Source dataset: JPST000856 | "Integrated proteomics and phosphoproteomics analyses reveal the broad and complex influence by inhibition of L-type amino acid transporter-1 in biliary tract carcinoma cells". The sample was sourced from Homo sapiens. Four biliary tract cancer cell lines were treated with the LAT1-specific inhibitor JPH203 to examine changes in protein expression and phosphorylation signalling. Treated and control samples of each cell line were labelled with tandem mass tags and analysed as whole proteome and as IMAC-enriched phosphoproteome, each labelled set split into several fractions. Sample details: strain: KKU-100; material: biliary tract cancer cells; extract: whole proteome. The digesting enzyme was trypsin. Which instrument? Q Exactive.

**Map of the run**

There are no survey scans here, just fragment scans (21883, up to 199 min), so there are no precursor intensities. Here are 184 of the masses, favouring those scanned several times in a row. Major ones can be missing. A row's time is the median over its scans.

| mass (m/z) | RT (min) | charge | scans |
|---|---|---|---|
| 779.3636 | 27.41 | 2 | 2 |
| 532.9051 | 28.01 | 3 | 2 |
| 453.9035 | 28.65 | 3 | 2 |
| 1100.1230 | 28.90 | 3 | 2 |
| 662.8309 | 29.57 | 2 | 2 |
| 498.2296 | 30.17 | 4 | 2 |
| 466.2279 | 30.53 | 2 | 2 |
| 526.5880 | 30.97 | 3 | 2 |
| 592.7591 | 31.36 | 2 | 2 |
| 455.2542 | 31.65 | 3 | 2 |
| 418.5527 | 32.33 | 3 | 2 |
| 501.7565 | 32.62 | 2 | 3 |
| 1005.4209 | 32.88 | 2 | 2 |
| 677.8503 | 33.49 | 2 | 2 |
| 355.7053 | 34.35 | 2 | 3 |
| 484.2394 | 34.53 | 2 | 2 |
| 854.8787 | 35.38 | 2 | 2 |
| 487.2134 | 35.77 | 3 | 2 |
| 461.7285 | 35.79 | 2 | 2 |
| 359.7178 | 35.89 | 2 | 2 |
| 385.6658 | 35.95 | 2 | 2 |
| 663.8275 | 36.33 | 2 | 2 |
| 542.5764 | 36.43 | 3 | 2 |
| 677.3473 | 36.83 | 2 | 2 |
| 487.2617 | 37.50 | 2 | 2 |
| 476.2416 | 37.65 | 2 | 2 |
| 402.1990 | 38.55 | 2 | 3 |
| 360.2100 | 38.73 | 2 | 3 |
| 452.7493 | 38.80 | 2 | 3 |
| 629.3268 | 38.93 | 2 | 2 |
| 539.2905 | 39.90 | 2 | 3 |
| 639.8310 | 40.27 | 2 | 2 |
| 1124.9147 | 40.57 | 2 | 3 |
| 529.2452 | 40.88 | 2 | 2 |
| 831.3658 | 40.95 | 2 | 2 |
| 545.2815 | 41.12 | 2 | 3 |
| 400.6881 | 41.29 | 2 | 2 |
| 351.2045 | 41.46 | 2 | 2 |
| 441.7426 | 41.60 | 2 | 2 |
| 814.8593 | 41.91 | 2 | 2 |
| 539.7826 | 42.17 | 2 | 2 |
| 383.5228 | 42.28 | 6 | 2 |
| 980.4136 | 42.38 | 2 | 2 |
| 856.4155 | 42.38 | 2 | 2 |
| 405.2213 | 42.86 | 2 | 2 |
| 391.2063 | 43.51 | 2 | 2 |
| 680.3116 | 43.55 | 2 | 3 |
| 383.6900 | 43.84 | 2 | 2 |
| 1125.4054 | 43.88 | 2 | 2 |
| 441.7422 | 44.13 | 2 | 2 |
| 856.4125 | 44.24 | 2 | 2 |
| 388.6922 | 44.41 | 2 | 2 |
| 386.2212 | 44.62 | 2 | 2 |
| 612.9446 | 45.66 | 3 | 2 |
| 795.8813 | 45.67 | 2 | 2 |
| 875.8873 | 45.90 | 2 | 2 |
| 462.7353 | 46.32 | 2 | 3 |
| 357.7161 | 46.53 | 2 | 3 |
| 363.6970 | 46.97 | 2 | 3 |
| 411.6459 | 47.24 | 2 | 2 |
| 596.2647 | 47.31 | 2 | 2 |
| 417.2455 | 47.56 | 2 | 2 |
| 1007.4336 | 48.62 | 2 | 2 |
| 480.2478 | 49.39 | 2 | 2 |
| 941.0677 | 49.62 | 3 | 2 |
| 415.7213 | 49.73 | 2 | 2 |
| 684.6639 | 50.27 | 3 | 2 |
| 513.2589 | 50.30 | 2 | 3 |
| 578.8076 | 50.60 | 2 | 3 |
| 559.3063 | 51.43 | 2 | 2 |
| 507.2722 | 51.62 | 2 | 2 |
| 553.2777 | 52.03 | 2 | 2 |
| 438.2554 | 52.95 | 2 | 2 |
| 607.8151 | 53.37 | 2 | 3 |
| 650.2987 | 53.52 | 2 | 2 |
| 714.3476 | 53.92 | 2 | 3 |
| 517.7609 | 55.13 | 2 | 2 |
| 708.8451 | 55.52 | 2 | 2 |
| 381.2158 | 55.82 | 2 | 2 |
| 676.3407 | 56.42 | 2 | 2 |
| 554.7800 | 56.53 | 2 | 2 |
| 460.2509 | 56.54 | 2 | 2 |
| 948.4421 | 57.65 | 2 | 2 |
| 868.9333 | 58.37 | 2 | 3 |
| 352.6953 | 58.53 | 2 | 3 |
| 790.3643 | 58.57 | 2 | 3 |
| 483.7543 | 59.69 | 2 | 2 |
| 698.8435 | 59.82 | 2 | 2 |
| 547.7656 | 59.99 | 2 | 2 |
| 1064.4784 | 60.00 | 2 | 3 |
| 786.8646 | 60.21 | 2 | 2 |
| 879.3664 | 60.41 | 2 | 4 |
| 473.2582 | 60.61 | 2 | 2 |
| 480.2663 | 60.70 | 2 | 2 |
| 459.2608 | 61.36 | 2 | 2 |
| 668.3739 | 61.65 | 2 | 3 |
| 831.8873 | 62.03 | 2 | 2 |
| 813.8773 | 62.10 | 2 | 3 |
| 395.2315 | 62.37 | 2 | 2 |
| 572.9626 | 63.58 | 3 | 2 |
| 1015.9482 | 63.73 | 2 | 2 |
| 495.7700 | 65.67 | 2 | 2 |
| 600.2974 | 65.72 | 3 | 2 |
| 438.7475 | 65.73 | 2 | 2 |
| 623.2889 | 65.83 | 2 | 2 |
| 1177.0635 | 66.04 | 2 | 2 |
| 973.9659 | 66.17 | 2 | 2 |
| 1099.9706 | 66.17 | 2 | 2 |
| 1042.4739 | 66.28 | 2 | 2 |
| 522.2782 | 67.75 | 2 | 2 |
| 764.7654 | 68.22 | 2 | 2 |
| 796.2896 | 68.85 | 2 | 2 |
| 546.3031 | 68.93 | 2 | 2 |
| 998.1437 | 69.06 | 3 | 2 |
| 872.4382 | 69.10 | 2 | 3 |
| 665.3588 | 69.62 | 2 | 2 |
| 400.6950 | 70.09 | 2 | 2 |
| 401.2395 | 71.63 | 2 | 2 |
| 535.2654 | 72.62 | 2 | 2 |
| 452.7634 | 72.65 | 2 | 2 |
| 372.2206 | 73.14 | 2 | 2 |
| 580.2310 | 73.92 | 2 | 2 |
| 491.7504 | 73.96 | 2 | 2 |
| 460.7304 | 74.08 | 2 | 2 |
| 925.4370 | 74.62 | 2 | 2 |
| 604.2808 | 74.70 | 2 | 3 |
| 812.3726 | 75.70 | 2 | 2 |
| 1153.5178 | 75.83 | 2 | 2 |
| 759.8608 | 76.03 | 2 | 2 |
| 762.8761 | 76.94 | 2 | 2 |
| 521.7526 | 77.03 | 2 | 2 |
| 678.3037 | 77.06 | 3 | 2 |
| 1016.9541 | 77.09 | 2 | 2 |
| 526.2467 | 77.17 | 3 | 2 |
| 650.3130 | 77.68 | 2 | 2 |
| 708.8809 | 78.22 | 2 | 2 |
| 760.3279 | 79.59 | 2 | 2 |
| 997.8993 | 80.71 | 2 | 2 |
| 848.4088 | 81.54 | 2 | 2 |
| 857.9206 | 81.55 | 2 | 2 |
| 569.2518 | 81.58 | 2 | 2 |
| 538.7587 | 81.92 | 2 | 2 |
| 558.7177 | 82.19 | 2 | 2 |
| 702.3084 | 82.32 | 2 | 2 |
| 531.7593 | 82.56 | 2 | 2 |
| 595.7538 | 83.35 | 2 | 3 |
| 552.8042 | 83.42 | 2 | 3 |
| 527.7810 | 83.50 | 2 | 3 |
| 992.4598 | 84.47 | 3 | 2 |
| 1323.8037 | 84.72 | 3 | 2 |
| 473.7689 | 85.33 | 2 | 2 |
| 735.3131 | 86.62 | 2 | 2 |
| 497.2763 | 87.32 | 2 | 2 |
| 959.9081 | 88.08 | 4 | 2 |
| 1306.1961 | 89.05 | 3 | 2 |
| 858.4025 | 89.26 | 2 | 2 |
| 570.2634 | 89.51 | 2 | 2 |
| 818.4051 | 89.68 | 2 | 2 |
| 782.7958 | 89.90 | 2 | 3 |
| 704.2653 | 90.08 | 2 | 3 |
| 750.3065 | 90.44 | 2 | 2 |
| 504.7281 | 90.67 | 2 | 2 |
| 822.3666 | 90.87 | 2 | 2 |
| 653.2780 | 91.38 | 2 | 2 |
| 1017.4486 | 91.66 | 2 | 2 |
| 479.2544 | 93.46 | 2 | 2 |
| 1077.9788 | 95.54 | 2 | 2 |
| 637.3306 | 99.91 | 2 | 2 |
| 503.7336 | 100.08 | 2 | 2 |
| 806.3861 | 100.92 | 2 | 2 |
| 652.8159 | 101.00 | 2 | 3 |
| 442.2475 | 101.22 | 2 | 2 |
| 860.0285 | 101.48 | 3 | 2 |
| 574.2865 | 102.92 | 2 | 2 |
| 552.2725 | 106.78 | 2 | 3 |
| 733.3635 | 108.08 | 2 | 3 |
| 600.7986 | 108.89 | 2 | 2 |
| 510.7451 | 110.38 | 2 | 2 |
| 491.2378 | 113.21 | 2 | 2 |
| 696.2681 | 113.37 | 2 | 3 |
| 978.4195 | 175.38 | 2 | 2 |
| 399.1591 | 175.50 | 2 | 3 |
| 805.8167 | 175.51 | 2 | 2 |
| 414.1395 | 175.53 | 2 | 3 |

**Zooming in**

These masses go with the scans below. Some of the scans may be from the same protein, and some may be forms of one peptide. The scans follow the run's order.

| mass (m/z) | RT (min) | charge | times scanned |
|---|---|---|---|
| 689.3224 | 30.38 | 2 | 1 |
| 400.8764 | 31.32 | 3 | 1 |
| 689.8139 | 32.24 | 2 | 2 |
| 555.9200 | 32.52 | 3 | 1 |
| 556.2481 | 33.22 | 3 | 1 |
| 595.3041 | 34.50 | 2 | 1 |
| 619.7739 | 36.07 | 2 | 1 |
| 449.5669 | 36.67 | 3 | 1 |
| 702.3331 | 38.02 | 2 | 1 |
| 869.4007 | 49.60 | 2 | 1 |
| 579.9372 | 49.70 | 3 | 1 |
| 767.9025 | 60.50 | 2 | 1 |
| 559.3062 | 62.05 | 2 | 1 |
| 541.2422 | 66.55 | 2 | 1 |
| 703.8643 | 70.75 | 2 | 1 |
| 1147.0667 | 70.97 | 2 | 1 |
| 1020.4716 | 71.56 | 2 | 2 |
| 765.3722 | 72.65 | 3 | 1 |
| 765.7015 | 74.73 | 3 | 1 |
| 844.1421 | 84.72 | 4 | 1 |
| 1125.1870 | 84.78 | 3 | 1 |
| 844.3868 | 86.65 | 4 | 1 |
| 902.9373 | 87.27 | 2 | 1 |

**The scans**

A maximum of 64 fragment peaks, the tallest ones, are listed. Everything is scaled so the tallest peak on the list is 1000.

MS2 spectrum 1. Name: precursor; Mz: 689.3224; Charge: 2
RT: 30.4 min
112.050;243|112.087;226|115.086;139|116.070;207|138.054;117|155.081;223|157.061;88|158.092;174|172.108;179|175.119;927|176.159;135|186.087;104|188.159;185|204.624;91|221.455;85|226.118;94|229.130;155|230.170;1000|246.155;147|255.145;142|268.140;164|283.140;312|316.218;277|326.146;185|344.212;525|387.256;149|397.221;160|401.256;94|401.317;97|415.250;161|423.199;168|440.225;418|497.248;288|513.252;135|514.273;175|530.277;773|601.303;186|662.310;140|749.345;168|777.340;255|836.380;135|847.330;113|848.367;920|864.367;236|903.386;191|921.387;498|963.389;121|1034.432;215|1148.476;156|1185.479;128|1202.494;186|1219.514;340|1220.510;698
First choice: [TMT6plex]-NADC[Carbamidomethyl]SSGPGQR, very high
Source protein: Cancer-related nucleoside-triphosphatase (NTPCR, Q9BSD7)
Peak annotations: {"112.087": "immonium R-NH3", "155.081": "int(GP)", "158.092": "y1-NH3+", "175.119": "y1+", "186.087": "int(GQ)", "230.170": "tag ion", "283.140": "int(PGQ)", "316.218": "a1+", "344.212": "b1+", "387.256": "a2+", "415.250": "b2+", "440.225": "y4-NH3+", "497.248": "y5-NH3+", "513.252": "b3-NH3+", "514.273": "y5+", "530.277": "b3+", "601.303": "y6+", "749.345": "a5+", "777.340": "b5+", "836.380": "a6+", "848.367": "y8+", "864.367": "b6+", "903.386": "b7-H2O+", "921.387": "b7+", "963.389": "y9+", "1034.432": "y10+"}

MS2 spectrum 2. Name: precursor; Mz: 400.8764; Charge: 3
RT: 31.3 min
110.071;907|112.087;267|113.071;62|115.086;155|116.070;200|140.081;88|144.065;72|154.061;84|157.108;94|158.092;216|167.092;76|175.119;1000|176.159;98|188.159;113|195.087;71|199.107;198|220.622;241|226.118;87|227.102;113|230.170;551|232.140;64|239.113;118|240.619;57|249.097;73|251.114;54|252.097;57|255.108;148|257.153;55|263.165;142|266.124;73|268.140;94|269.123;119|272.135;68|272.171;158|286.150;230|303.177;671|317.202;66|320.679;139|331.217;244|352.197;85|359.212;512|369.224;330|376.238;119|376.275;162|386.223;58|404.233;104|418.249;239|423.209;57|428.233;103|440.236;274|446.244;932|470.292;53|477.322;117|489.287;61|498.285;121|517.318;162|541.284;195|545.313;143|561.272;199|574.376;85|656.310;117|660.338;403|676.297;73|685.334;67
First choice: [TMT6plex]-ESVDTHQR, very high
Source protein: HUWE1-associated protein modifying stress responses 1 (HAPSTR1, Q14CZ0)
Peak annotations: {"110.071": "immonium H", "112.087": "immonium R-NH3", "157.108": "y1-H2O+", "158.092": "y1-NH3+", "175.119": "y1+", "220.622": "y3++", "230.170": "tag ion", "239.113": "int(TH)", "266.124": "int(HQ)", "286.150": "y2-NH3+", "303.177": "y2+", "331.217": "a1+", "359.212": "b1+", "418.249": "a2+", "423.209": "y3-NH3+", "428.233": "b2-H2O+", "440.236": "y3+", "446.244": "b2+", "517.318": "a3+", "541.284": "y4+", "545.313": "b3+", "656.310": "y5+", "660.338": "b4+"}

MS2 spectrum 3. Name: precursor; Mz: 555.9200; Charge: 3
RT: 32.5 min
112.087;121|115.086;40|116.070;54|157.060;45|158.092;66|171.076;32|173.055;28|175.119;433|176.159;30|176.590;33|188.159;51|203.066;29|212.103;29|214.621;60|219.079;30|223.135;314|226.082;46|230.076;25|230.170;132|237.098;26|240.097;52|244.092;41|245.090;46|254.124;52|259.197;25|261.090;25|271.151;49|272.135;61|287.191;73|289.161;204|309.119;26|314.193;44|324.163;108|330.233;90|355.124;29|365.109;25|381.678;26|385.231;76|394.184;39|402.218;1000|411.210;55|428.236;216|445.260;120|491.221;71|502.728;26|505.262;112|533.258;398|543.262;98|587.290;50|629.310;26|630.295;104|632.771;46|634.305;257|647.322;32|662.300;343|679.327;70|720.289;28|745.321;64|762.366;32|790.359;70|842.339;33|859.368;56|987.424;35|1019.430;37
First choice: [TMT6plex]-GDMEQNDSDNRR, very high
Source protein: Ras GTPase-activating protein-binding protein 2 (G3BP2, Q9UN86)
Peak annotations: {"112.087": "immonium R-NH3", "158.092": "y1-NH3+", "175.119": "y1+", "203.066": "int(DS)", "214.621": "y3-NH3++", "223.135": "y3++", "230.076": "int(ND)", "230.170": "tag ion", "259.197": "a1+", "261.090": "int(ME)", "271.151": "int(NR)", "272.135": "y4-NH3++", "287.191": "b1+", "314.193": "y2-NH3+", "324.163": "y5++", "381.678": "y6++", "402.218": "b2+", "428.236": "y3-NH3+", "445.260": "y3+", "502.728": "y8++", "505.262": "a3+", "533.258": "b3+", "543.262": "y4-NH3+", "629.310": "y5-H2O+", "630.295": "y5-NH3+", "632.771": "y10++", "634.305": "a4+", "647.322": "y5+", "662.300": "b4+", "745.321": "y6-NH3+", "762.366": "a5+", "790.359": "b5+", "859.368": "y7-NH3+", "987.424": "y8-NH3+", "1019.430": "b7+"}

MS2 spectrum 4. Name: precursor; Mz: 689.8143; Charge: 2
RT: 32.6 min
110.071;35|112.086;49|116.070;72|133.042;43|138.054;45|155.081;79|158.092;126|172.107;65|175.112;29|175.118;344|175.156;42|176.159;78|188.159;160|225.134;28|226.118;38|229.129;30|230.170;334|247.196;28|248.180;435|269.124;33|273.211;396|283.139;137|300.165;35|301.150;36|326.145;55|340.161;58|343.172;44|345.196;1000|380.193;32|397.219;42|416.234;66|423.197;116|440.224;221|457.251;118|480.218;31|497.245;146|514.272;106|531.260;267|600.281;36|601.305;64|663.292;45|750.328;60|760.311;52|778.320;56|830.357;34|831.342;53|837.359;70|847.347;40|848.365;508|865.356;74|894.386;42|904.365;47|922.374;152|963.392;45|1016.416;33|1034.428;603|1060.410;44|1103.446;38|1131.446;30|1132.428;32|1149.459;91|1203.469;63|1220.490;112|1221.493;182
Relative to scan 1, this peptide measures about 0.98 Da heavier. Shared peaks include that scan's y1+, y5+, y6+, y8+, y9+ and y10+. Moved by the same mass: scan 1's b1+ to 345.196, b2+ to 416.234, b3+ to 531.260, b5+ to 778.320, b6+ to 865.356.
First choice: [TMT6plex]-N[Deamidated]ADC[Carbamidomethyl]SSGPGQR, very high
Source protein: Cancer-related nucleoside-triphosphatase (NTPCR, Q9BSD7)
Peak annotations: {"112.086": "immonium R-NH3", "133.042": "immonium C(cam)", "155.081": "int(GP)", "158.092": "y1-NH3+", "175.118": "y1+", "230.170": "tag ion", "283.139": "int(PGQ)", "340.161": "int(GPGQ)", "343.172": "y3-NH3+", "345.196": "b1+", "416.234": "b2+", "440.224": "y4-NH3+", "457.251": "y4+", "497.245": "y5-NH3+", "514.272": "y5+", "531.260": "b3+", "601.305": "y6+", "750.328": "a5+", "760.311": "b5-H2O+", "778.320": "b5+", "830.357": "y8-H2O+", "831.342": "y8-NH3+", "837.359": "a6+", "847.347": "b6-H2O+", "848.365": "y8+", "865.356": "b6+", "894.386": "a7+", "904.365": "b7-H2O+", "922.374": "b7+", "963.392": "y9+", "1016.416": "y10-H2O+", "1034.428": "y10+"}

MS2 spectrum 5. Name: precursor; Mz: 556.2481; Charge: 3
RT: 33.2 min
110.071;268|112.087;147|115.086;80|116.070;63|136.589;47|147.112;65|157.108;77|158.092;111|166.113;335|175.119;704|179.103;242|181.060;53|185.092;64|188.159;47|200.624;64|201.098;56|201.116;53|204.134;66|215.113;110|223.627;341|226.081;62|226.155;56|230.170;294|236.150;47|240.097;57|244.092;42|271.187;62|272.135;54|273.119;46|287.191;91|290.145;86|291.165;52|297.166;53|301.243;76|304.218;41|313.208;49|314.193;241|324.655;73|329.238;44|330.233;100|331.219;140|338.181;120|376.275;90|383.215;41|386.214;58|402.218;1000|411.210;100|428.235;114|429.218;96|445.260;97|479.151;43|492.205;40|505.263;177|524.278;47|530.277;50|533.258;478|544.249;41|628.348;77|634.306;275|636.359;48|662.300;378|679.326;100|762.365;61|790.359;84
Against scan 3, the neutral mass is about 0.98 Da heavier. Shared peaks include that scan's b1+, b2+, b3+, b4+, b5+ and y1+. Shifted by that mass, divided by the ion's charge: scan 3's y3++ to 223.627, y5++ to 324.655.
First choice: [TMT6plex]-GDMEQNDSDN[Deamidated]RR, high
Source protein: Ras GTPase-activating protein-binding protein 2 (G3BP2, Q9UN86)
Peak annotations: {"112.087": "immonium R-NH3", "157.108": "y1-H2O+", "158.092": "y1-NH3+", "166.113": "y2++", "175.119": "y1+", "215.113": "y3-NH3++", "223.627": "y3++", "230.170": "tag ion", "272.135": "y4-H2O++", "287.191": "b1+", "313.208": "y2-H2O+", "314.193": "y2-NH3+", "324.655": "y5++", "331.219": "y2+", "402.218": "b2+", "428.235": "y3-H2O+", "429.218": "y3-NH3+", "505.263": "a3+", "533.258": "b3+", "544.249": "y4-NH3+", "634.306": "a4+", "662.300": "b4+", "762.365": "a5+", "790.359": "b5+"}

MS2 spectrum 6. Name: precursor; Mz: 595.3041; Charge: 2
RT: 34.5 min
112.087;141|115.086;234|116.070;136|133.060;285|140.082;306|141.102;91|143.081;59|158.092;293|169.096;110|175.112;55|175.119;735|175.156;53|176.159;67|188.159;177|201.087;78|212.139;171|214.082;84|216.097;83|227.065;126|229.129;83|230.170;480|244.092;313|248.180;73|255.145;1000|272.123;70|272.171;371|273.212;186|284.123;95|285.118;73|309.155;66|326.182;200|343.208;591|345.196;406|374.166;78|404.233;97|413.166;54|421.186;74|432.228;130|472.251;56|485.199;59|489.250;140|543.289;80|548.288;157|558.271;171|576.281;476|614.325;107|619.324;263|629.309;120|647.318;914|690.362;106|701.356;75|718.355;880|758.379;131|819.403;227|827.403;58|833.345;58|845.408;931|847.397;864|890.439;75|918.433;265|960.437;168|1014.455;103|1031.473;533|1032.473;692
First choice: [TMT6plex]-DSGSAAEAPR, very high
Source protein: SR-related and CTD-associated factor 4 (SCAF4, O95104)
Peak annotations: {"112.087": "immonium R-NH3", "115.086": "int(AA-CO)", "141.102": "int(AP-CO)", "143.081": "int(AA)", "158.092": "y1-NH3+", "169.096": "int(AP)", "175.119": "y1+", "201.087": "int(AE)", "216.097": "int(GSA)", "230.170": "tag ion", "255.145": "y2-NH3+", "272.123": "int(AAE)", "272.171": "y2+", "326.182": "y3-NH3+", "343.208": "y3+", "345.196": "b1+", "404.233": "a2+", "432.228": "b2+", "472.251": "y4+", "489.250": "b3+", "543.289": "y5+", "548.288": "a4+", "558.271": "b4-H2O+", "576.281": "b4+", "614.325": "y6+", "619.324": "a5+", "629.309": "b5-H2O+", "647.318": "b5+", "690.362": "a6+", "701.356": "y7+", "718.355": "b6+", "758.379": "y8+", "819.403": "a7+", "827.403": "y9-H2O+", "845.408": "y9+", "847.397": "b7+", "890.439": "a8+", "918.433": "b8+"}

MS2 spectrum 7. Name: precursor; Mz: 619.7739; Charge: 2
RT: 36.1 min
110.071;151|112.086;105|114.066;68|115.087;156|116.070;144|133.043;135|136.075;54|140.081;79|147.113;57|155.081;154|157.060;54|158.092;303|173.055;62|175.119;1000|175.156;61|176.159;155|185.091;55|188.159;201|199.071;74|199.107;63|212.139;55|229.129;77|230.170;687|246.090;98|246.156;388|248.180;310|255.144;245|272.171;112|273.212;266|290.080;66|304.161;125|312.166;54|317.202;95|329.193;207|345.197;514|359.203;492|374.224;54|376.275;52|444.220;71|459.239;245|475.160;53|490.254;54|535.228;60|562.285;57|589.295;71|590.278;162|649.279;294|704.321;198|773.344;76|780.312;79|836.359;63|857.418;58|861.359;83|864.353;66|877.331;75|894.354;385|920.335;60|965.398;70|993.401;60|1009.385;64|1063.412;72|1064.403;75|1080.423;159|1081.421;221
First choice: [TMT6plex]-N[Deamidated]NMNC[Carbamidomethyl]EAR, very high
Source protein: Protein Njmu-R1 (C17orf75, Q9HAS0)
Peak annotations: {"112.086": "immonium R-NH3", "133.043": "immonium C(cam)", "158.092": "y1-NH3+", "175.119": "y1+", "229.129": "y2-NH3+", "230.170": "tag ion", "246.090": "int(NM)", "246.156": "y2+", "290.080": "int(C[Carbamidomethyl]E)", "317.202": "a1+", "345.197": "b1+", "459.239": "b2+", "475.160": "int(NC[Carbamidomethyl]EA)", "535.228": "y4+", "562.285": "a3+", "590.278": "b3+", "704.321": "b4+", "780.312": "y6+", "836.359": "a5+", "864.353": "b5+", "877.331": "y7-NH3+", "894.354": "y7+", "965.398": "a6+", "993.401": "b6+"}

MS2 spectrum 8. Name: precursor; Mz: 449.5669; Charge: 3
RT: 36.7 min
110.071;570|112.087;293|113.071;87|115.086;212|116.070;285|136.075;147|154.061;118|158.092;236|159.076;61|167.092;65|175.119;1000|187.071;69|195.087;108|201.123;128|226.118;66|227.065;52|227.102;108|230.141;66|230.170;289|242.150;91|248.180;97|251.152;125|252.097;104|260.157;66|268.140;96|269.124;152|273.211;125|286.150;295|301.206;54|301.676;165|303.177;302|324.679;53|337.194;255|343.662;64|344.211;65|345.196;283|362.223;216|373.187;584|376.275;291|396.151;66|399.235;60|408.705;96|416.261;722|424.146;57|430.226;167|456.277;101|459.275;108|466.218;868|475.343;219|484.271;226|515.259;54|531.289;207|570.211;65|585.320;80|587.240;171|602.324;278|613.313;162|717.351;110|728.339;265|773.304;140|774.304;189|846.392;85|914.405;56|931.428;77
First choice: [TMT6plex]-DREDADIQR, very high
Source protein: General transcription factor 3C polypeptide 1 (GTF3C1, Q12789)
Peak annotations: {"112.087": "immonium R-NH3", "158.092": "y1-NH3+", "159.076": "int(DA-CO)", "175.119": "y1+", "187.071": "int(DA)", "230.170": "tag ion", "242.150": "b2-H2O++", "251.152": "b2++", "286.150": "y2-NH3+", "303.177": "y2+", "345.196": "b1+", "373.187": "b4++", "399.235": "y3-NH3+", "408.705": "b5++", "416.261": "y3+", "466.218": "b6++", "484.271": "b2-NH3+", "531.289": "y4+", "602.324": "y5+", "613.313": "b3-NH3+", "717.351": "y6+", "728.339": "b4-NH3+", "846.392": "y7+", "914.405": "b6-NH3+", "931.428": "b6+"}

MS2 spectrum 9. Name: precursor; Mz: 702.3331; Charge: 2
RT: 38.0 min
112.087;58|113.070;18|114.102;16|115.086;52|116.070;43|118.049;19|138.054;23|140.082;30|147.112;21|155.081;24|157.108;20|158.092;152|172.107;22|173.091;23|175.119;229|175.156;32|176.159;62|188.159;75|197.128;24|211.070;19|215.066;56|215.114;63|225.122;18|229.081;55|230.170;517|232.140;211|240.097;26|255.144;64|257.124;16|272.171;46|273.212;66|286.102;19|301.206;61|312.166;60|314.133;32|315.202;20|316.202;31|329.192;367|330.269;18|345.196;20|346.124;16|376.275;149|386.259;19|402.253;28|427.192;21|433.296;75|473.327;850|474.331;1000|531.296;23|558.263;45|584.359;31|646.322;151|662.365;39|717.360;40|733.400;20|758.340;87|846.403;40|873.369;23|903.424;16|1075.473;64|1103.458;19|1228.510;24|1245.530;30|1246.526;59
First choice: [TMT6plex]-ATEDAEGGDGPR, very high
Source protein: Arginine/serine-rich protein PNISR (PNISR, Q8TF01)
Peak annotations: {"112.087": "immonium R-NH3", "157.108": "y1-H2O+", "158.092": "y1-NH3+", "175.119": "y1+", "230.170": "tag ion", "255.144": "y2-NH3+", "272.171": "y2+", "273.212": "a1+", "301.206": "b1+", "312.166": "y3-NH3+", "329.192": "y3+", "346.124": "int(TED)", "402.253": "b2+", "427.192": "y4-NH3+", "531.296": "b3+", "558.263": "y6+", "646.322": "b4+", "717.360": "b5+", "758.340": "y8+", "846.403": "b6+", "873.369": "y9+", "903.424": "b7+", "1075.473": "b9+", "1103.458": "y11+"}

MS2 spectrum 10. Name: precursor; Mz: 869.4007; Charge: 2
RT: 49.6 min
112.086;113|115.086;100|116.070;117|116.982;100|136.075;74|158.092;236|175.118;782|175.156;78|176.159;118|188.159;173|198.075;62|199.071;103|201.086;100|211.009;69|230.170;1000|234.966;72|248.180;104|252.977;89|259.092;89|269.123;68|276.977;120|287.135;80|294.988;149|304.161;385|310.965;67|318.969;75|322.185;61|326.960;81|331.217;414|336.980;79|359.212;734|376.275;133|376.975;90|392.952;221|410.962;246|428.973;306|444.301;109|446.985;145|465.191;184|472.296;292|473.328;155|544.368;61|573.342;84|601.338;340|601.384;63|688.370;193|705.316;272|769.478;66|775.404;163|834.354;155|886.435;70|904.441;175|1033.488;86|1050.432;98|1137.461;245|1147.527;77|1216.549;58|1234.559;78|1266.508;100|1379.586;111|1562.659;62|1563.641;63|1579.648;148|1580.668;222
First choice: [TMT6plex]-ELESSEEGGSAEER, very high
Source protein: Protein Njmu-R1 (C17orf75, Q9HAS0)
Peak annotations: {"112.086": "immonium R-NH3", "158.092": "y1-NH3+", "175.118": "y1+", "201.086": "int(AE)", "230.170": "tag ion", "259.092": "int(EE)", "287.135": "y2-NH3+", "304.161": "y2+", "331.217": "a1+", "359.212": "b1+", "444.301": "a2+", "472.296": "b2+", "573.342": "a3+", "601.338": "b3+", "688.370": "b4+", "705.316": "y7+", "775.404": "b5+", "834.354": "y8+", "886.435": "b6-H2O+", "904.441": "b6+", "1033.488": "b7+", "1050.432": "y10+", "1137.461": "y11+", "1147.527": "b9+", "1216.549": "b10-H2O+", "1234.559": "b10+", "1266.508": "y12+", "1379.586": "y13+"}

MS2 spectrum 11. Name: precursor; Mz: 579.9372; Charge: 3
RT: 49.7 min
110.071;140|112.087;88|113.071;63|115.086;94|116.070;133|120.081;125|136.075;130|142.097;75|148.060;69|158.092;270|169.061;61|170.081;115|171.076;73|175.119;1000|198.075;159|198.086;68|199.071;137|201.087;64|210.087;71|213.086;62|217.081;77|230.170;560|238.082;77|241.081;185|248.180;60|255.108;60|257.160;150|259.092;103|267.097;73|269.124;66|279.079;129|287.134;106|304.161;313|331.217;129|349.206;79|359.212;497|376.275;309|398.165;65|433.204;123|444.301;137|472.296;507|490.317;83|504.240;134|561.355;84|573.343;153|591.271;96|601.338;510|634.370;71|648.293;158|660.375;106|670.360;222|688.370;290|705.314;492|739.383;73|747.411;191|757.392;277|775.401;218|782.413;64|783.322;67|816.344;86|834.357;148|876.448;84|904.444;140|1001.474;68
The same neutral mass as scan 10, in a different charge state and at about the same time. The peaks in common include that scan's b3+, b4+, b5+, b6+, y1+, y2+, y7+ and y8+.
First choice: [TMT6plex]-ELESSEEGGSAEER, very high
Source protein: Protein Njmu-R1 (C17orf75, Q9HAS0)
Peak annotations: {"112.087": "immonium R-NH3", "158.092": "y1-NH3+", "175.119": "y1+", "199.071": "int(ES-H2O)", "201.087": "int(AE)", "217.081": "int(ES)", "230.170": "tag ion", "241.081": "int(EE-H2O)", "259.092": "int(EE)", "287.134": "y2-NH3+", "304.161": "y2+", "331.217": "a1+", "359.212": "b1+", "433.204": "y3+", "444.301": "a2+", "472.296": "b2+", "504.240": "y4+", "573.343": "a3+", "591.271": "y5+", "601.338": "b3+", "648.293": "y6+", "660.375": "a4+", "670.360": "b4-H2O+", "688.370": "b4+", "705.314": "y7+", "747.411": "a5+", "757.392": "b5-H2O+", "775.401": "b5+", "816.344": "y8-H2O+", "834.357": "y8+", "876.448": "a6+", "904.444": "b6+"}

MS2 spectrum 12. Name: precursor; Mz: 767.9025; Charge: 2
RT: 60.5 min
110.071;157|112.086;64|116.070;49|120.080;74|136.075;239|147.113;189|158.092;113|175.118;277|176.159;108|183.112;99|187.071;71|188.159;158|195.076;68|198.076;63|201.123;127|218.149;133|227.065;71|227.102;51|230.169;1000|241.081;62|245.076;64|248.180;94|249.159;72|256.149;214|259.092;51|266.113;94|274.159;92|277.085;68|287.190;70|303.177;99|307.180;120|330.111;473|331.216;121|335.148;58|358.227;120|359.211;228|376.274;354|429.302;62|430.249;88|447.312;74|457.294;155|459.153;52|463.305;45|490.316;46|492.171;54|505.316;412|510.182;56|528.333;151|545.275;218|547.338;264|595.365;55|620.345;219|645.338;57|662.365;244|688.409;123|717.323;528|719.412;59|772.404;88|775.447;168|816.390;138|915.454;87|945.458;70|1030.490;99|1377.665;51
First choice: [TMT6plex]-EADGDVVN[Deamidated]EK[TMT6plex], very high
Source protein: Arginine/serine-rich protein PNISR (PNISR, Q8TF01)
Peak annotations: {"230.169": "tag ion", "331.216": "a1+", "359.211": "b1+", "376.274": "y1+", "430.249": "b2+", "505.316": "y2+", "545.275": "b3+", "620.345": "y3+", "717.323": "b5+", "719.412": "y4+", "816.390": "b6+", "915.454": "b7+", "1030.490": "b8+"}

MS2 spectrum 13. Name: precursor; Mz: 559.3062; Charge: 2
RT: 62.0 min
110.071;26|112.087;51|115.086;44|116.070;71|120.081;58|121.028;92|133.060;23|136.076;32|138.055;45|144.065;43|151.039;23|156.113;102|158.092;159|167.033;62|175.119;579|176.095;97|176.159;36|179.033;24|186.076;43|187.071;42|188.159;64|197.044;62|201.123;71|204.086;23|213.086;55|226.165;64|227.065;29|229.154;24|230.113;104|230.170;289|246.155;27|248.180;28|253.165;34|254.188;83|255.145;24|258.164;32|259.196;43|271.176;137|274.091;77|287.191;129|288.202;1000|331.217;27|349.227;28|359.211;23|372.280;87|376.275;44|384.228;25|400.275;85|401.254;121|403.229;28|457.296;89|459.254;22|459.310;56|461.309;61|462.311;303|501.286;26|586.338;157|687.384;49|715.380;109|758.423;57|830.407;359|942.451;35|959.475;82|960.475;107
First choice: [TMT6plex]-GLGEEDIR, very high
Source protein: Atypical kinase COQ8B, mitochondrial (COQ8B, Q96D53)
Peak annotations: {"112.087": "immonium R-NH3", "158.092": "y1-NH3+", "175.119": "y1+", "187.071": "int(GE)", "230.170": "tag ion", "259.196": "a1+", "271.176": "y2-NH3+", "287.191": "b1+", "288.202": "y2+", "372.280": "a2+", "400.275": "b2+", "403.229": "y3+", "457.296": "b3+", "586.338": "b4+", "687.384": "a5+", "715.380": "b5+", "830.407": "b6+"}

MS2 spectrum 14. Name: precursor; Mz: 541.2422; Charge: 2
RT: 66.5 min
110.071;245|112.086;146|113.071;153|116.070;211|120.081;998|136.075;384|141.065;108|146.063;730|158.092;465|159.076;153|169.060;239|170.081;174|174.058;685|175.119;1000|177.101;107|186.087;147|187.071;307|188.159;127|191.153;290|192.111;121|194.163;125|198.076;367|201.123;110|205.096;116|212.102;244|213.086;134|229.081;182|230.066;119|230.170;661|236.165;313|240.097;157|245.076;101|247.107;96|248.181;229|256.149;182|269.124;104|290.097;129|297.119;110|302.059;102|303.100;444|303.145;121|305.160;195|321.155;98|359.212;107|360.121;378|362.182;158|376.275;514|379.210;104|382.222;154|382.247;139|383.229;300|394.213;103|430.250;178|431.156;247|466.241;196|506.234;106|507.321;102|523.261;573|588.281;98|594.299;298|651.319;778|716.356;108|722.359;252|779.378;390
First choice: [Acetyl]-MEGAGAGSGFR, very high
Source protein: Centromere protein X (CENPX, A8MT69)
Peak annotations: {"112.086": "immonium R-NH3", "120.081": "immonium F", "146.063": "a1+", "158.092": "y1-NH3+", "159.076": "int(EG-CO)", "169.060": "int(EG-H2O)", "174.058": "b1+", "175.119": "y1+", "177.101": "int(GF-CO)", "186.087": "int(GAG)", "187.071": "int(EG)", "205.096": "int(GF)", "303.100": "b2+", "305.160": "y2-NH3+", "360.121": "b3+", "362.182": "y3-NH3+", "379.210": "y3+", "431.156": "b4+", "466.241": "y4+", "506.234": "y5-NH3+", "523.261": "y5+", "594.299": "y6+", "651.319": "y7+", "722.359": "y8+", "779.378": "y9+"}

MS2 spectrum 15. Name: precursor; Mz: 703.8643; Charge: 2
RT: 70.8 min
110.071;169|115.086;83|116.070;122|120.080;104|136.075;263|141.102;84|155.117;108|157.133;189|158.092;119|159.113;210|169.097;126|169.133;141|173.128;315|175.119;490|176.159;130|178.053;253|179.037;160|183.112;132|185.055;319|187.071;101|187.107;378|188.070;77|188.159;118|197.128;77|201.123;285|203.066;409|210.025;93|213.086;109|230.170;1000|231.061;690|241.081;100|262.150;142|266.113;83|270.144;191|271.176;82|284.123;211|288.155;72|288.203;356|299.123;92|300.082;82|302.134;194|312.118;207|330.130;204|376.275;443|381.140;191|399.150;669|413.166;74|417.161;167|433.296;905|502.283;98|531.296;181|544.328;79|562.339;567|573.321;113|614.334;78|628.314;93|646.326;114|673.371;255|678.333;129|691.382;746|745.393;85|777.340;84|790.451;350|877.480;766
First choice: DDVSISVEEGK[TMT6plex], very high
Source protein: Bifunctional glutamate/proline--tRNA ligase (EPRS1, P07814)
Peak annotations: {"159.113": "int(VS-CO)", "169.097": "int(VS-H2O)", "173.128": "int(SI-CO)", "183.112": "int(SI-H2O)", "187.071": "int(EG)", "187.107": "int(VS)", "201.123": "int(SI)", "203.066": "a2+", "230.170": "tag ion", "231.061": "b2+", "270.144": "int(SIS-H2O)", "288.155": "int(SIS)", "302.134": "a3+", "312.118": "b3-H2O+", "330.130": "b3+", "376.275": "y1+", "399.150": "b4-H2O+", "417.161": "b4+", "433.296": "y2+", "544.328": "y3-H2O+", "562.339": "y3+", "673.371": "y4-H2O+", "691.382": "y4+", "790.451": "y5+", "877.480": "y6+"}

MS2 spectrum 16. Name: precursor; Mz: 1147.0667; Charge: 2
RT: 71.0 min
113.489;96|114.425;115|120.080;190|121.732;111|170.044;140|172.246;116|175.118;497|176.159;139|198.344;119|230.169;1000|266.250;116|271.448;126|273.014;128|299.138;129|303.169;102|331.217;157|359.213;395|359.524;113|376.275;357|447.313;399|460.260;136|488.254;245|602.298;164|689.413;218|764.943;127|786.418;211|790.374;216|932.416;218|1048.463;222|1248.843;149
First choice: [TMT6plex]-EENSTEEQALEDQNAK[TMT6plex], very high
Source protein: Something about silencing protein 10 (UTP3, Q9NQZ2)
Peak annotations: {"230.169": "tag ion", "331.217": "a1+", "359.213": "b1+", "376.275": "y1+", "447.313": "y2+", "460.260": "a2+", "488.254": "b2+", "602.298": "b3+", "689.413": "y4+", "790.374": "b5+", "1048.463": "b7+"}

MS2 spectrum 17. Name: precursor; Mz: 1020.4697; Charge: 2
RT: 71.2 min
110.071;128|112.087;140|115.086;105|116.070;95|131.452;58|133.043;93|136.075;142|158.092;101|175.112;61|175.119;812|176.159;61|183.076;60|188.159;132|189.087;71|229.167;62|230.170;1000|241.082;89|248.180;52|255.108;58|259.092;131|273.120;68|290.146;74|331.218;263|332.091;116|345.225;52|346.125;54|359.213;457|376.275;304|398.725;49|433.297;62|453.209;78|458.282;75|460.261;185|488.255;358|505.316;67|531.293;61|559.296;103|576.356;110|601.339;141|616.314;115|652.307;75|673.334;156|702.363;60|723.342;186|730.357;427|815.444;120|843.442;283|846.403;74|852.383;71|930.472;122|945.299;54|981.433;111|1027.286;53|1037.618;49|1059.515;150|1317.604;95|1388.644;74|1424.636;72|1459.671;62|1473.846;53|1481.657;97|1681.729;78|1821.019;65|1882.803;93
First choice: [TMT6plex]-EEAGGGISEEEAAQYDR, very high
Source protein: SUMO-activating enzyme subunit 1 (SAE1, Q9UBE0)
Peak annotations: {"112.087": "immonium R-NH3", "136.075": "immonium Y", "158.092": "y1-NH3+", "175.119": "y1+", "230.170": "tag ion", "241.082": "int(EE-H2O)", "259.092": "int(EE)", "273.120": "y2-NH3+", "290.146": "y2+", "331.218": "a1+", "346.125": "int(SEE)", "359.213": "b1+", "453.209": "y3+", "460.261": "a2+", "488.255": "b2+", "531.293": "a3+", "559.296": "b3+", "616.314": "b4+", "652.307": "y5+", "673.334": "b5+", "702.363": "a6+", "723.342": "y6+", "730.357": "b6+", "815.444": "a7+", "843.442": "b7+", "852.383": "y7+", "930.472": "b8+", "981.433": "y8+", "1059.515": "b9+", "1317.604": "b11+", "1388.644": "b12+", "1424.636": "y13+", "1459.671": "b13+", "1481.657": "y14+", "1681.729": "y16+"}

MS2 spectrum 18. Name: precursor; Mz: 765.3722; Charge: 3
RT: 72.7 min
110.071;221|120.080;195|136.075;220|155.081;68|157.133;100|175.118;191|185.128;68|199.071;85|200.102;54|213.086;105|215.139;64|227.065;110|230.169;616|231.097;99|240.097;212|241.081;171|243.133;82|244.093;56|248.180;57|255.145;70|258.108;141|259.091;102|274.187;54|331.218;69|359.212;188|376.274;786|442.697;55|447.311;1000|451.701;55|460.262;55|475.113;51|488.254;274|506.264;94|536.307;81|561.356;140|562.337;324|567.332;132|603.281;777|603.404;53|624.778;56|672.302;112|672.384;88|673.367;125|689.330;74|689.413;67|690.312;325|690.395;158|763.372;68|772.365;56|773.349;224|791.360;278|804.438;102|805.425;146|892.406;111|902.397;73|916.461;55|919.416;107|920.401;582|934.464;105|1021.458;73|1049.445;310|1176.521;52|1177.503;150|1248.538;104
Relative to scan 16, this peptide measures about 0.98 Da heavier. The peaks in common include that scan's b1+, b2+, y1+, y2+ and y4+. Shifted by that mass: scan 16's b3+ to 603.281, b5+ to 791.360, b7+ to 1049.445.
First choice: [TMT6plex]-EEN[Deamidated]STEEQALEDQNAK[TMT6plex], very high
Source protein: Something about silencing protein 10 (UTP3, Q9NQZ2)
Peak annotations: {"157.133": "int(AL-CO)", "185.128": "int(AL)", "200.102": "int(QA)", "213.086": "int(TE-H2O)", "215.139": "int(LE-CO)", "230.169": "tag ion", "231.097": "int(TE)", "240.097": "int(EQ-H2O)", "241.081": "int(EE-H2O)", "243.133": "int(LE)", "244.093": "int(DQ)", "258.108": "int(EQ)", "259.091": "int(EE)", "331.218": "a1+", "359.212": "b1+", "376.274": "y1+", "447.311": "y2+", "460.262": "a2+", "488.254": "b2+", "561.356": "y3+", "603.281": "b3+", "672.302": "b4-H2O+", "672.384": "y4-NH3+", "689.413": "y4+", "690.312": "b4+", "773.349": "b5-H2O+", "791.360": "b5+", "804.438": "y5+", "892.406": "a6+", "902.397": "b6-H2O+", "916.461": "y6-NH3+", "920.401": "b6+", "1049.445": "b7+", "1177.503": "b8+", "1248.538": "b9+"}

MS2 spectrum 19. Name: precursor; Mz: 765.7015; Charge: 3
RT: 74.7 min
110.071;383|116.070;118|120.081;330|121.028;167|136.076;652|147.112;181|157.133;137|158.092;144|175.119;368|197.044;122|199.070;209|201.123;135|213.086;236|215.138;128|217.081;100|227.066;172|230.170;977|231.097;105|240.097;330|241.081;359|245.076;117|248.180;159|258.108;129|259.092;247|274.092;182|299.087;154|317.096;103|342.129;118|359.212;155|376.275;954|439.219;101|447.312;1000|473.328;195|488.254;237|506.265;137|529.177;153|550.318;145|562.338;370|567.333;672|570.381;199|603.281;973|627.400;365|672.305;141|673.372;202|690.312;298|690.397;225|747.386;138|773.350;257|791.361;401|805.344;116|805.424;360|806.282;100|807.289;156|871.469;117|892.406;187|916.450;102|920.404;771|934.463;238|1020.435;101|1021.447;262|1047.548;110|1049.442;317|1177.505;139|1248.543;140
Relative to scan 18, the neutral mass is about 0.99 Da heavier. Shared peaks include that scan's b4+, b5+, b6+, b7+, b8+, b9+, y1+ and y2+. Moved by the same mass: that scan's y3+ to 562.338, y4+ to 690.397, y5+ to 805.424.
First choice: [TMT6plex]-EEN[Deamidated]STEEQALEDQN[Deamidated]AK[TMT6plex], very high
Source protein: Something about silencing protein 10 (UTP3, Q9NQZ2)
Peak annotations: {"213.086": "int(TE-H2O)", "217.081": "int(EN[Deamidated]-CO)", "227.066": "int(EN[Deamidated]-H2O)", "230.170": "tag ion", "231.097": "int(TE)", "240.097": "int(EQ-H2O)", "241.081": "int(EE-H2O)", "245.076": "int(EN[Deamidated])", "258.108": "int(EQ)", "259.092": "int(EE)", "359.212": "b1+", "376.275": "y1+", "447.312": "y2+", "488.254": "b2+", "562.338": "y3+", "603.281": "b3+", "672.305": "b4-H2O+", "673.372": "y4-NH3+", "690.312": "b4+", "690.397": "y4+", "773.350": "b5-H2O+", "791.361": "b5+", "805.424": "y5+", "892.406": "a6+", "916.450": "y6-H2O+", "920.404": "b6+", "934.463": "y6+", "1021.447": "a7+", "1047.548": "y7+", "1049.442": "b7+", "1177.505": "b8+", "1248.543": "b9+"}

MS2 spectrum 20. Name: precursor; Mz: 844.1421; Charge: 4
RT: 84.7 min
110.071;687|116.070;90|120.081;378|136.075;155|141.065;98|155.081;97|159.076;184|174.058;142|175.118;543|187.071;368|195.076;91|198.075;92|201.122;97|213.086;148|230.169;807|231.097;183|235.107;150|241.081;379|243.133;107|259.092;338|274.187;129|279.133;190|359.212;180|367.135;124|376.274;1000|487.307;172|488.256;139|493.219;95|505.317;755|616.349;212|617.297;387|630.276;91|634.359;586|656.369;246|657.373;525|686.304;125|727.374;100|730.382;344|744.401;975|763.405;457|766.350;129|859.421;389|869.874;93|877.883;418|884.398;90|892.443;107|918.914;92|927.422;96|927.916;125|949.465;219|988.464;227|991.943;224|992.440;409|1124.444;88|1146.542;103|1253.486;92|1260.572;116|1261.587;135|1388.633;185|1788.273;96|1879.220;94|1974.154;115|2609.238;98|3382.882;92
First choice: [TMT6plex]-EEELEETGNQHNDVEIEEAGEEEEK[TMT6plex], very high
Source protein: Pinin (PNN, Q9H307)
Peak annotations: {"110.071": "immonium H", "141.065": "int(TG-H2O)", "159.076": "int(TG)", "187.071": "int(GE)", "213.086": "int(ET-H2O)", "230.169": "tag ion", "231.097": "int(ET)", "241.081": "int(EE-H2O)", "243.133": "int(EL)", "259.092": "int(EE)", "359.212": "b1+", "367.135": "int(HND)", "376.274": "y1+", "487.307": "y2-H2O+", "488.256": "b2+", "505.317": "y2+", "616.349": "y3-H2O+", "617.297": "b3+", "634.359": "y3+", "730.382": "b4+", "763.405": "y4+", "859.421": "b5+", "877.883": "b13++", "892.443": "y5+", "918.914": "b14-NH3++", "927.422": "b14++", "927.916": "b14++ M+1", "949.465": "y6+", "988.464": "b6+", "991.943": "b15++", "992.440": "b15++ M+1", "1146.542": "b8+", "1260.572": "b9+", "1388.633": "b10+"}

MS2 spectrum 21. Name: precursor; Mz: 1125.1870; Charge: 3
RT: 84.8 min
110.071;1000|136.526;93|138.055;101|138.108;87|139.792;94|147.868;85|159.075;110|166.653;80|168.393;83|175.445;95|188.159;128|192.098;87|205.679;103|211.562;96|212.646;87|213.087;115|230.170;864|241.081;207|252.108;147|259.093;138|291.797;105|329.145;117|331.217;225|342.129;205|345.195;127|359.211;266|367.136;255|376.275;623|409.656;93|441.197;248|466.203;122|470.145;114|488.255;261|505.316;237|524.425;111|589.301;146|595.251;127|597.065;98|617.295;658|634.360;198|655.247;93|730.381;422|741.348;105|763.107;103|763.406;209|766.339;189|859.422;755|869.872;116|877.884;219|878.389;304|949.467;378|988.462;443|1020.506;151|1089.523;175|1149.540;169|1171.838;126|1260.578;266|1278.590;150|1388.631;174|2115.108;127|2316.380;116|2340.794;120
The same neutral mass as scan 20, at another charge and at about the same time. Shared peaks include that scan's b9+, b10+, b13++, y1+, y2+, y3+, y4+ and y6+.
First choice: [TMT6plex]-EEELEETGNQHNDVEIEEAGEEEEK[TMT6plex], very high
Source protein: Pinin (PNN, Q9H307)
Peak annotations: {"110.071": "immonium H", "159.075": "int(TG)", "230.170": "tag ion", "241.081": "int(EE-H2O)", "252.108": "int(HN)", "259.093": "int(EE)", "329.145": "int(NDV)", "331.217": "a1+", "359.211": "b1+", "367.136": "int(HND)", "376.275": "y1+", "466.203": "int(HNDV)", "488.255": "b2+", "505.316": "y2+", "589.301": "a3+", "617.295": "b3+", "634.360": "y3+", "730.381": "b4+", "763.406": "y4+", "859.422": "b5+", "877.884": "b13++", "878.389": "b13++ M+1", "949.467": "y6+", "988.462": "b6+", "1020.506": "y7+", "1089.523": "b7+", "1149.540": "y8+", "1260.578": "b9+", "1278.590": "y9+", "1388.631": "b10+"}

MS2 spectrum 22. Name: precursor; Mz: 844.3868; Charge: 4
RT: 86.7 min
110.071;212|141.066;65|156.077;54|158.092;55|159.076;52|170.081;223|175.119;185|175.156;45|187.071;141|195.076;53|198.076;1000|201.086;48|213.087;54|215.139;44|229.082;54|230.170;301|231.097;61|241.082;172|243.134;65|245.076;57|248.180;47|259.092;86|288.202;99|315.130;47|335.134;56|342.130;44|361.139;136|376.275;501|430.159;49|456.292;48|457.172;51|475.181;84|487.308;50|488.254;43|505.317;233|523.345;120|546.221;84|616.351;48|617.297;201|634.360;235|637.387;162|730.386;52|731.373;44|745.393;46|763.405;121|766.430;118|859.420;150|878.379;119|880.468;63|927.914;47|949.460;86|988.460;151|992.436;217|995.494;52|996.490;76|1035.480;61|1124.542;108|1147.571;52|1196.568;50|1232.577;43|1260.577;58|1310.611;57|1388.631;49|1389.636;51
Compared with scan 20, this peptide measures about 0.98 Da heavier. Shared peaks include scan 20's b6+, b9+, b10+, y1+, y2+, y3+, y4+ and y6+. Shifted by that mass, divided by the ion's charge: that scan's b13++ to 878.379, b14++ to 927.914, b15++ to 992.436.
First choice: [TMT6plex]-EEELEETGNQHN[Deamidated]DVEIEEAGEEEEK[TMT6plex], moderate; alternatively [TMT6plex]-EEELEETGN[Deamidated]QHNDVEIEEAGEEEEK[TMT6plex], very low; alternatively [TMT6plex]-EEELEETGNQ[Deamidated]HNDVEIEEAGEEEEK[TMT6plex], very low
The fragments leave the site open.
Source protein: Pinin (PNN, Q9H307)
Peak annotations, taking the likeliest candidate: {"110.071": "immonium H", "230.170": "tag ion", "376.275": "y1+", "487.308": "y2-H2O+", "488.254": "b2+", "505.317": "y2+", "616.351": "y3-H2O+", "617.297": "b3+", "634.360": "y3+", "730.386": "b4+", "745.393": "y4-H2O+", "763.405": "y4+", "859.420": "b5+", "878.379": "b13++", "927.914": "b14++", "949.460": "y6+", "988.460": "b6+", "992.436": "b15++", "1232.577": "a9+", "1260.577": "b9+", "1388.631": "b10+", "1389.636": "b10+ M+1"}

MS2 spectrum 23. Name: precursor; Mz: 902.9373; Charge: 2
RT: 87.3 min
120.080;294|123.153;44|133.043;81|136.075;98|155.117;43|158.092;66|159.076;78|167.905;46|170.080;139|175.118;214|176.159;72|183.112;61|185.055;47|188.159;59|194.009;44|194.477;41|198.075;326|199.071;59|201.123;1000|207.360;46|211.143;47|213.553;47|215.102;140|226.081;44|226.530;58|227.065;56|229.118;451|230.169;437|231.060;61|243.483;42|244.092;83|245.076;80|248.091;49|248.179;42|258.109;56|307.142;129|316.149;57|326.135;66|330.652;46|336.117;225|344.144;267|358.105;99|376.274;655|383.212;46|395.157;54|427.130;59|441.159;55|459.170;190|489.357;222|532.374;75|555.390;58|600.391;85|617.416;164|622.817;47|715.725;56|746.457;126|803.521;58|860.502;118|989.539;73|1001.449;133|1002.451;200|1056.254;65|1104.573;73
First choice: DLDDIEDENEQLK[TMT6plex], very high
Source protein: PRKC apoptosis WT1 regulator protein (PAWR, Q96IZ0)
Peak annotations: {"201.123": "a2+", "226.081": "int(EN-H2O)", "227.065": "int(ED-H2O)", "229.118": "b2+", "230.169": "tag ion", "231.060": "int(DD)", "244.092": "int(EN)", "245.076": "int(ED)", "258.109": "int(EQ)", "316.149": "a3+", "326.135": "b3-H2O+", "344.144": "b3+", "376.274": "y1+", "441.159": "b4-H2O+", "459.170": "b4+", "489.357": "y2+", "600.391": "y3-NH3+", "617.416": "y3+", "746.457": "y4+", "860.502": "y5+", "989.539": "y6+", "1104.573": "y7+"}

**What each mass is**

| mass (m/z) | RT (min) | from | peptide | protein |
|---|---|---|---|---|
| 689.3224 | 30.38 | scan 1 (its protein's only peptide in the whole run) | [TMT6plex]-NADC[Carbamidomethyl]SSGPGQR | NTPCR (rests on one peptide) |
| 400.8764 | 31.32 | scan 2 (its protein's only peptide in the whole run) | [TMT6plex]-ESVDTHQR | HAPSTR1 (rests on one peptide) |
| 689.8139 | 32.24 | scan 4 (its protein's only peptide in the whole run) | [TMT6plex]-N[Deamidated]ADC[Carbamidomethyl]SSGPGQR | NTPCR (rests on one peptide) |
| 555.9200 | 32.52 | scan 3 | [TMT6plex]-GDMEQNDSDNRR | G3BP2 |
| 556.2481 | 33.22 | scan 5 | [TMT6plex]-GDMEQNDSDN[Deamidated]RR | G3BP2 |
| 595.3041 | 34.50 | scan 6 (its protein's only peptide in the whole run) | [TMT6plex]-DSGSAAEAPR | SCAF4 (rests on one peptide) |
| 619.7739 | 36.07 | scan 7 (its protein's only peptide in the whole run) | [TMT6plex]-N[Deamidated]NMNC[Carbamidomethyl]EAR | C17orf75 (rests on one peptide) |
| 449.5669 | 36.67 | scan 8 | [TMT6plex]-DREDADIQR | GTF3C1 |
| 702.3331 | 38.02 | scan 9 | [TMT6plex]-ATEDAEGGDGPR | PNISR |
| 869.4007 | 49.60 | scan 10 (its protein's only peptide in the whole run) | [TMT6plex]-ELESSEEGGSAEER | C17orf75 (rests on one peptide) |
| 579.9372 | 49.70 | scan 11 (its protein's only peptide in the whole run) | [TMT6plex]-ELESSEEGGSAEER | C17orf75 (rests on one peptide) |
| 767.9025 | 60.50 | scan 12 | [TMT6plex]-EADGDVVN[Deamidated]EK[TMT6plex] | PNISR |
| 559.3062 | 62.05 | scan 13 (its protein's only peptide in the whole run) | [TMT6plex]-GLGEEDIR | COQ8B (rests on one peptide) |
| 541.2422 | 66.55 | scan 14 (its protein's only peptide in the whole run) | [Acetyl]-MEGAGAGSGFR | CENPX (rests on one peptide) |
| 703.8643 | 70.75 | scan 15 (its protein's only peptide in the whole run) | DDVSISVEEGK[TMT6plex] | EPRS1 (rests on one peptide) |
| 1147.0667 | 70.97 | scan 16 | [TMT6plex]-EENSTEEQALEDQNAK[TMT6plex] | UTP3 |
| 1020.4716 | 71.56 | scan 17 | [TMT6plex]-EEAGGGISEEEAAQYDR | SAE1 |
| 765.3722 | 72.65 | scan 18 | [TMT6plex]-EEN[Deamidated]STEEQALEDQNAK[TMT6plex] | UTP3 |
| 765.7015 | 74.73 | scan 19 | [TMT6plex]-EEN[Deamidated]STEEQALEDQN[Deamidated]AK[TMT6plex] | UTP3 |
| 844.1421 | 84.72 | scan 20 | [TMT6plex]-EEELEETGNQHNDVEIEEAGEEEEK[TMT6plex] | PNN |
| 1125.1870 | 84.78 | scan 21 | [TMT6plex]-EEELEETGNQHNDVEIEEAGEEEEK[TMT6plex] | PNN |
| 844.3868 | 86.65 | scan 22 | [TMT6plex]-EEELEETGNQHN[Deamidated]DVEIEEAGEEEEK[TMT6plex] (site uncertain) | PNN |
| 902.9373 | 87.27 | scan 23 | DLDDIEDENEQLK[TMT6plex] | PAWR |

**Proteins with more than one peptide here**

- Scans 7, 10 and 11: 2 peptides of Protein Njmu-R1 (C17orf75, Q9HAS0). These scans cover residues 15-28 and 178-185 of its 396 residues.
- Scans 9 and 12: 2 peptides of Arginine/serine-rich protein PNISR (PNISR, Q8TF01). These scans cover residues 270-281 and 473-482 of its 805 residues.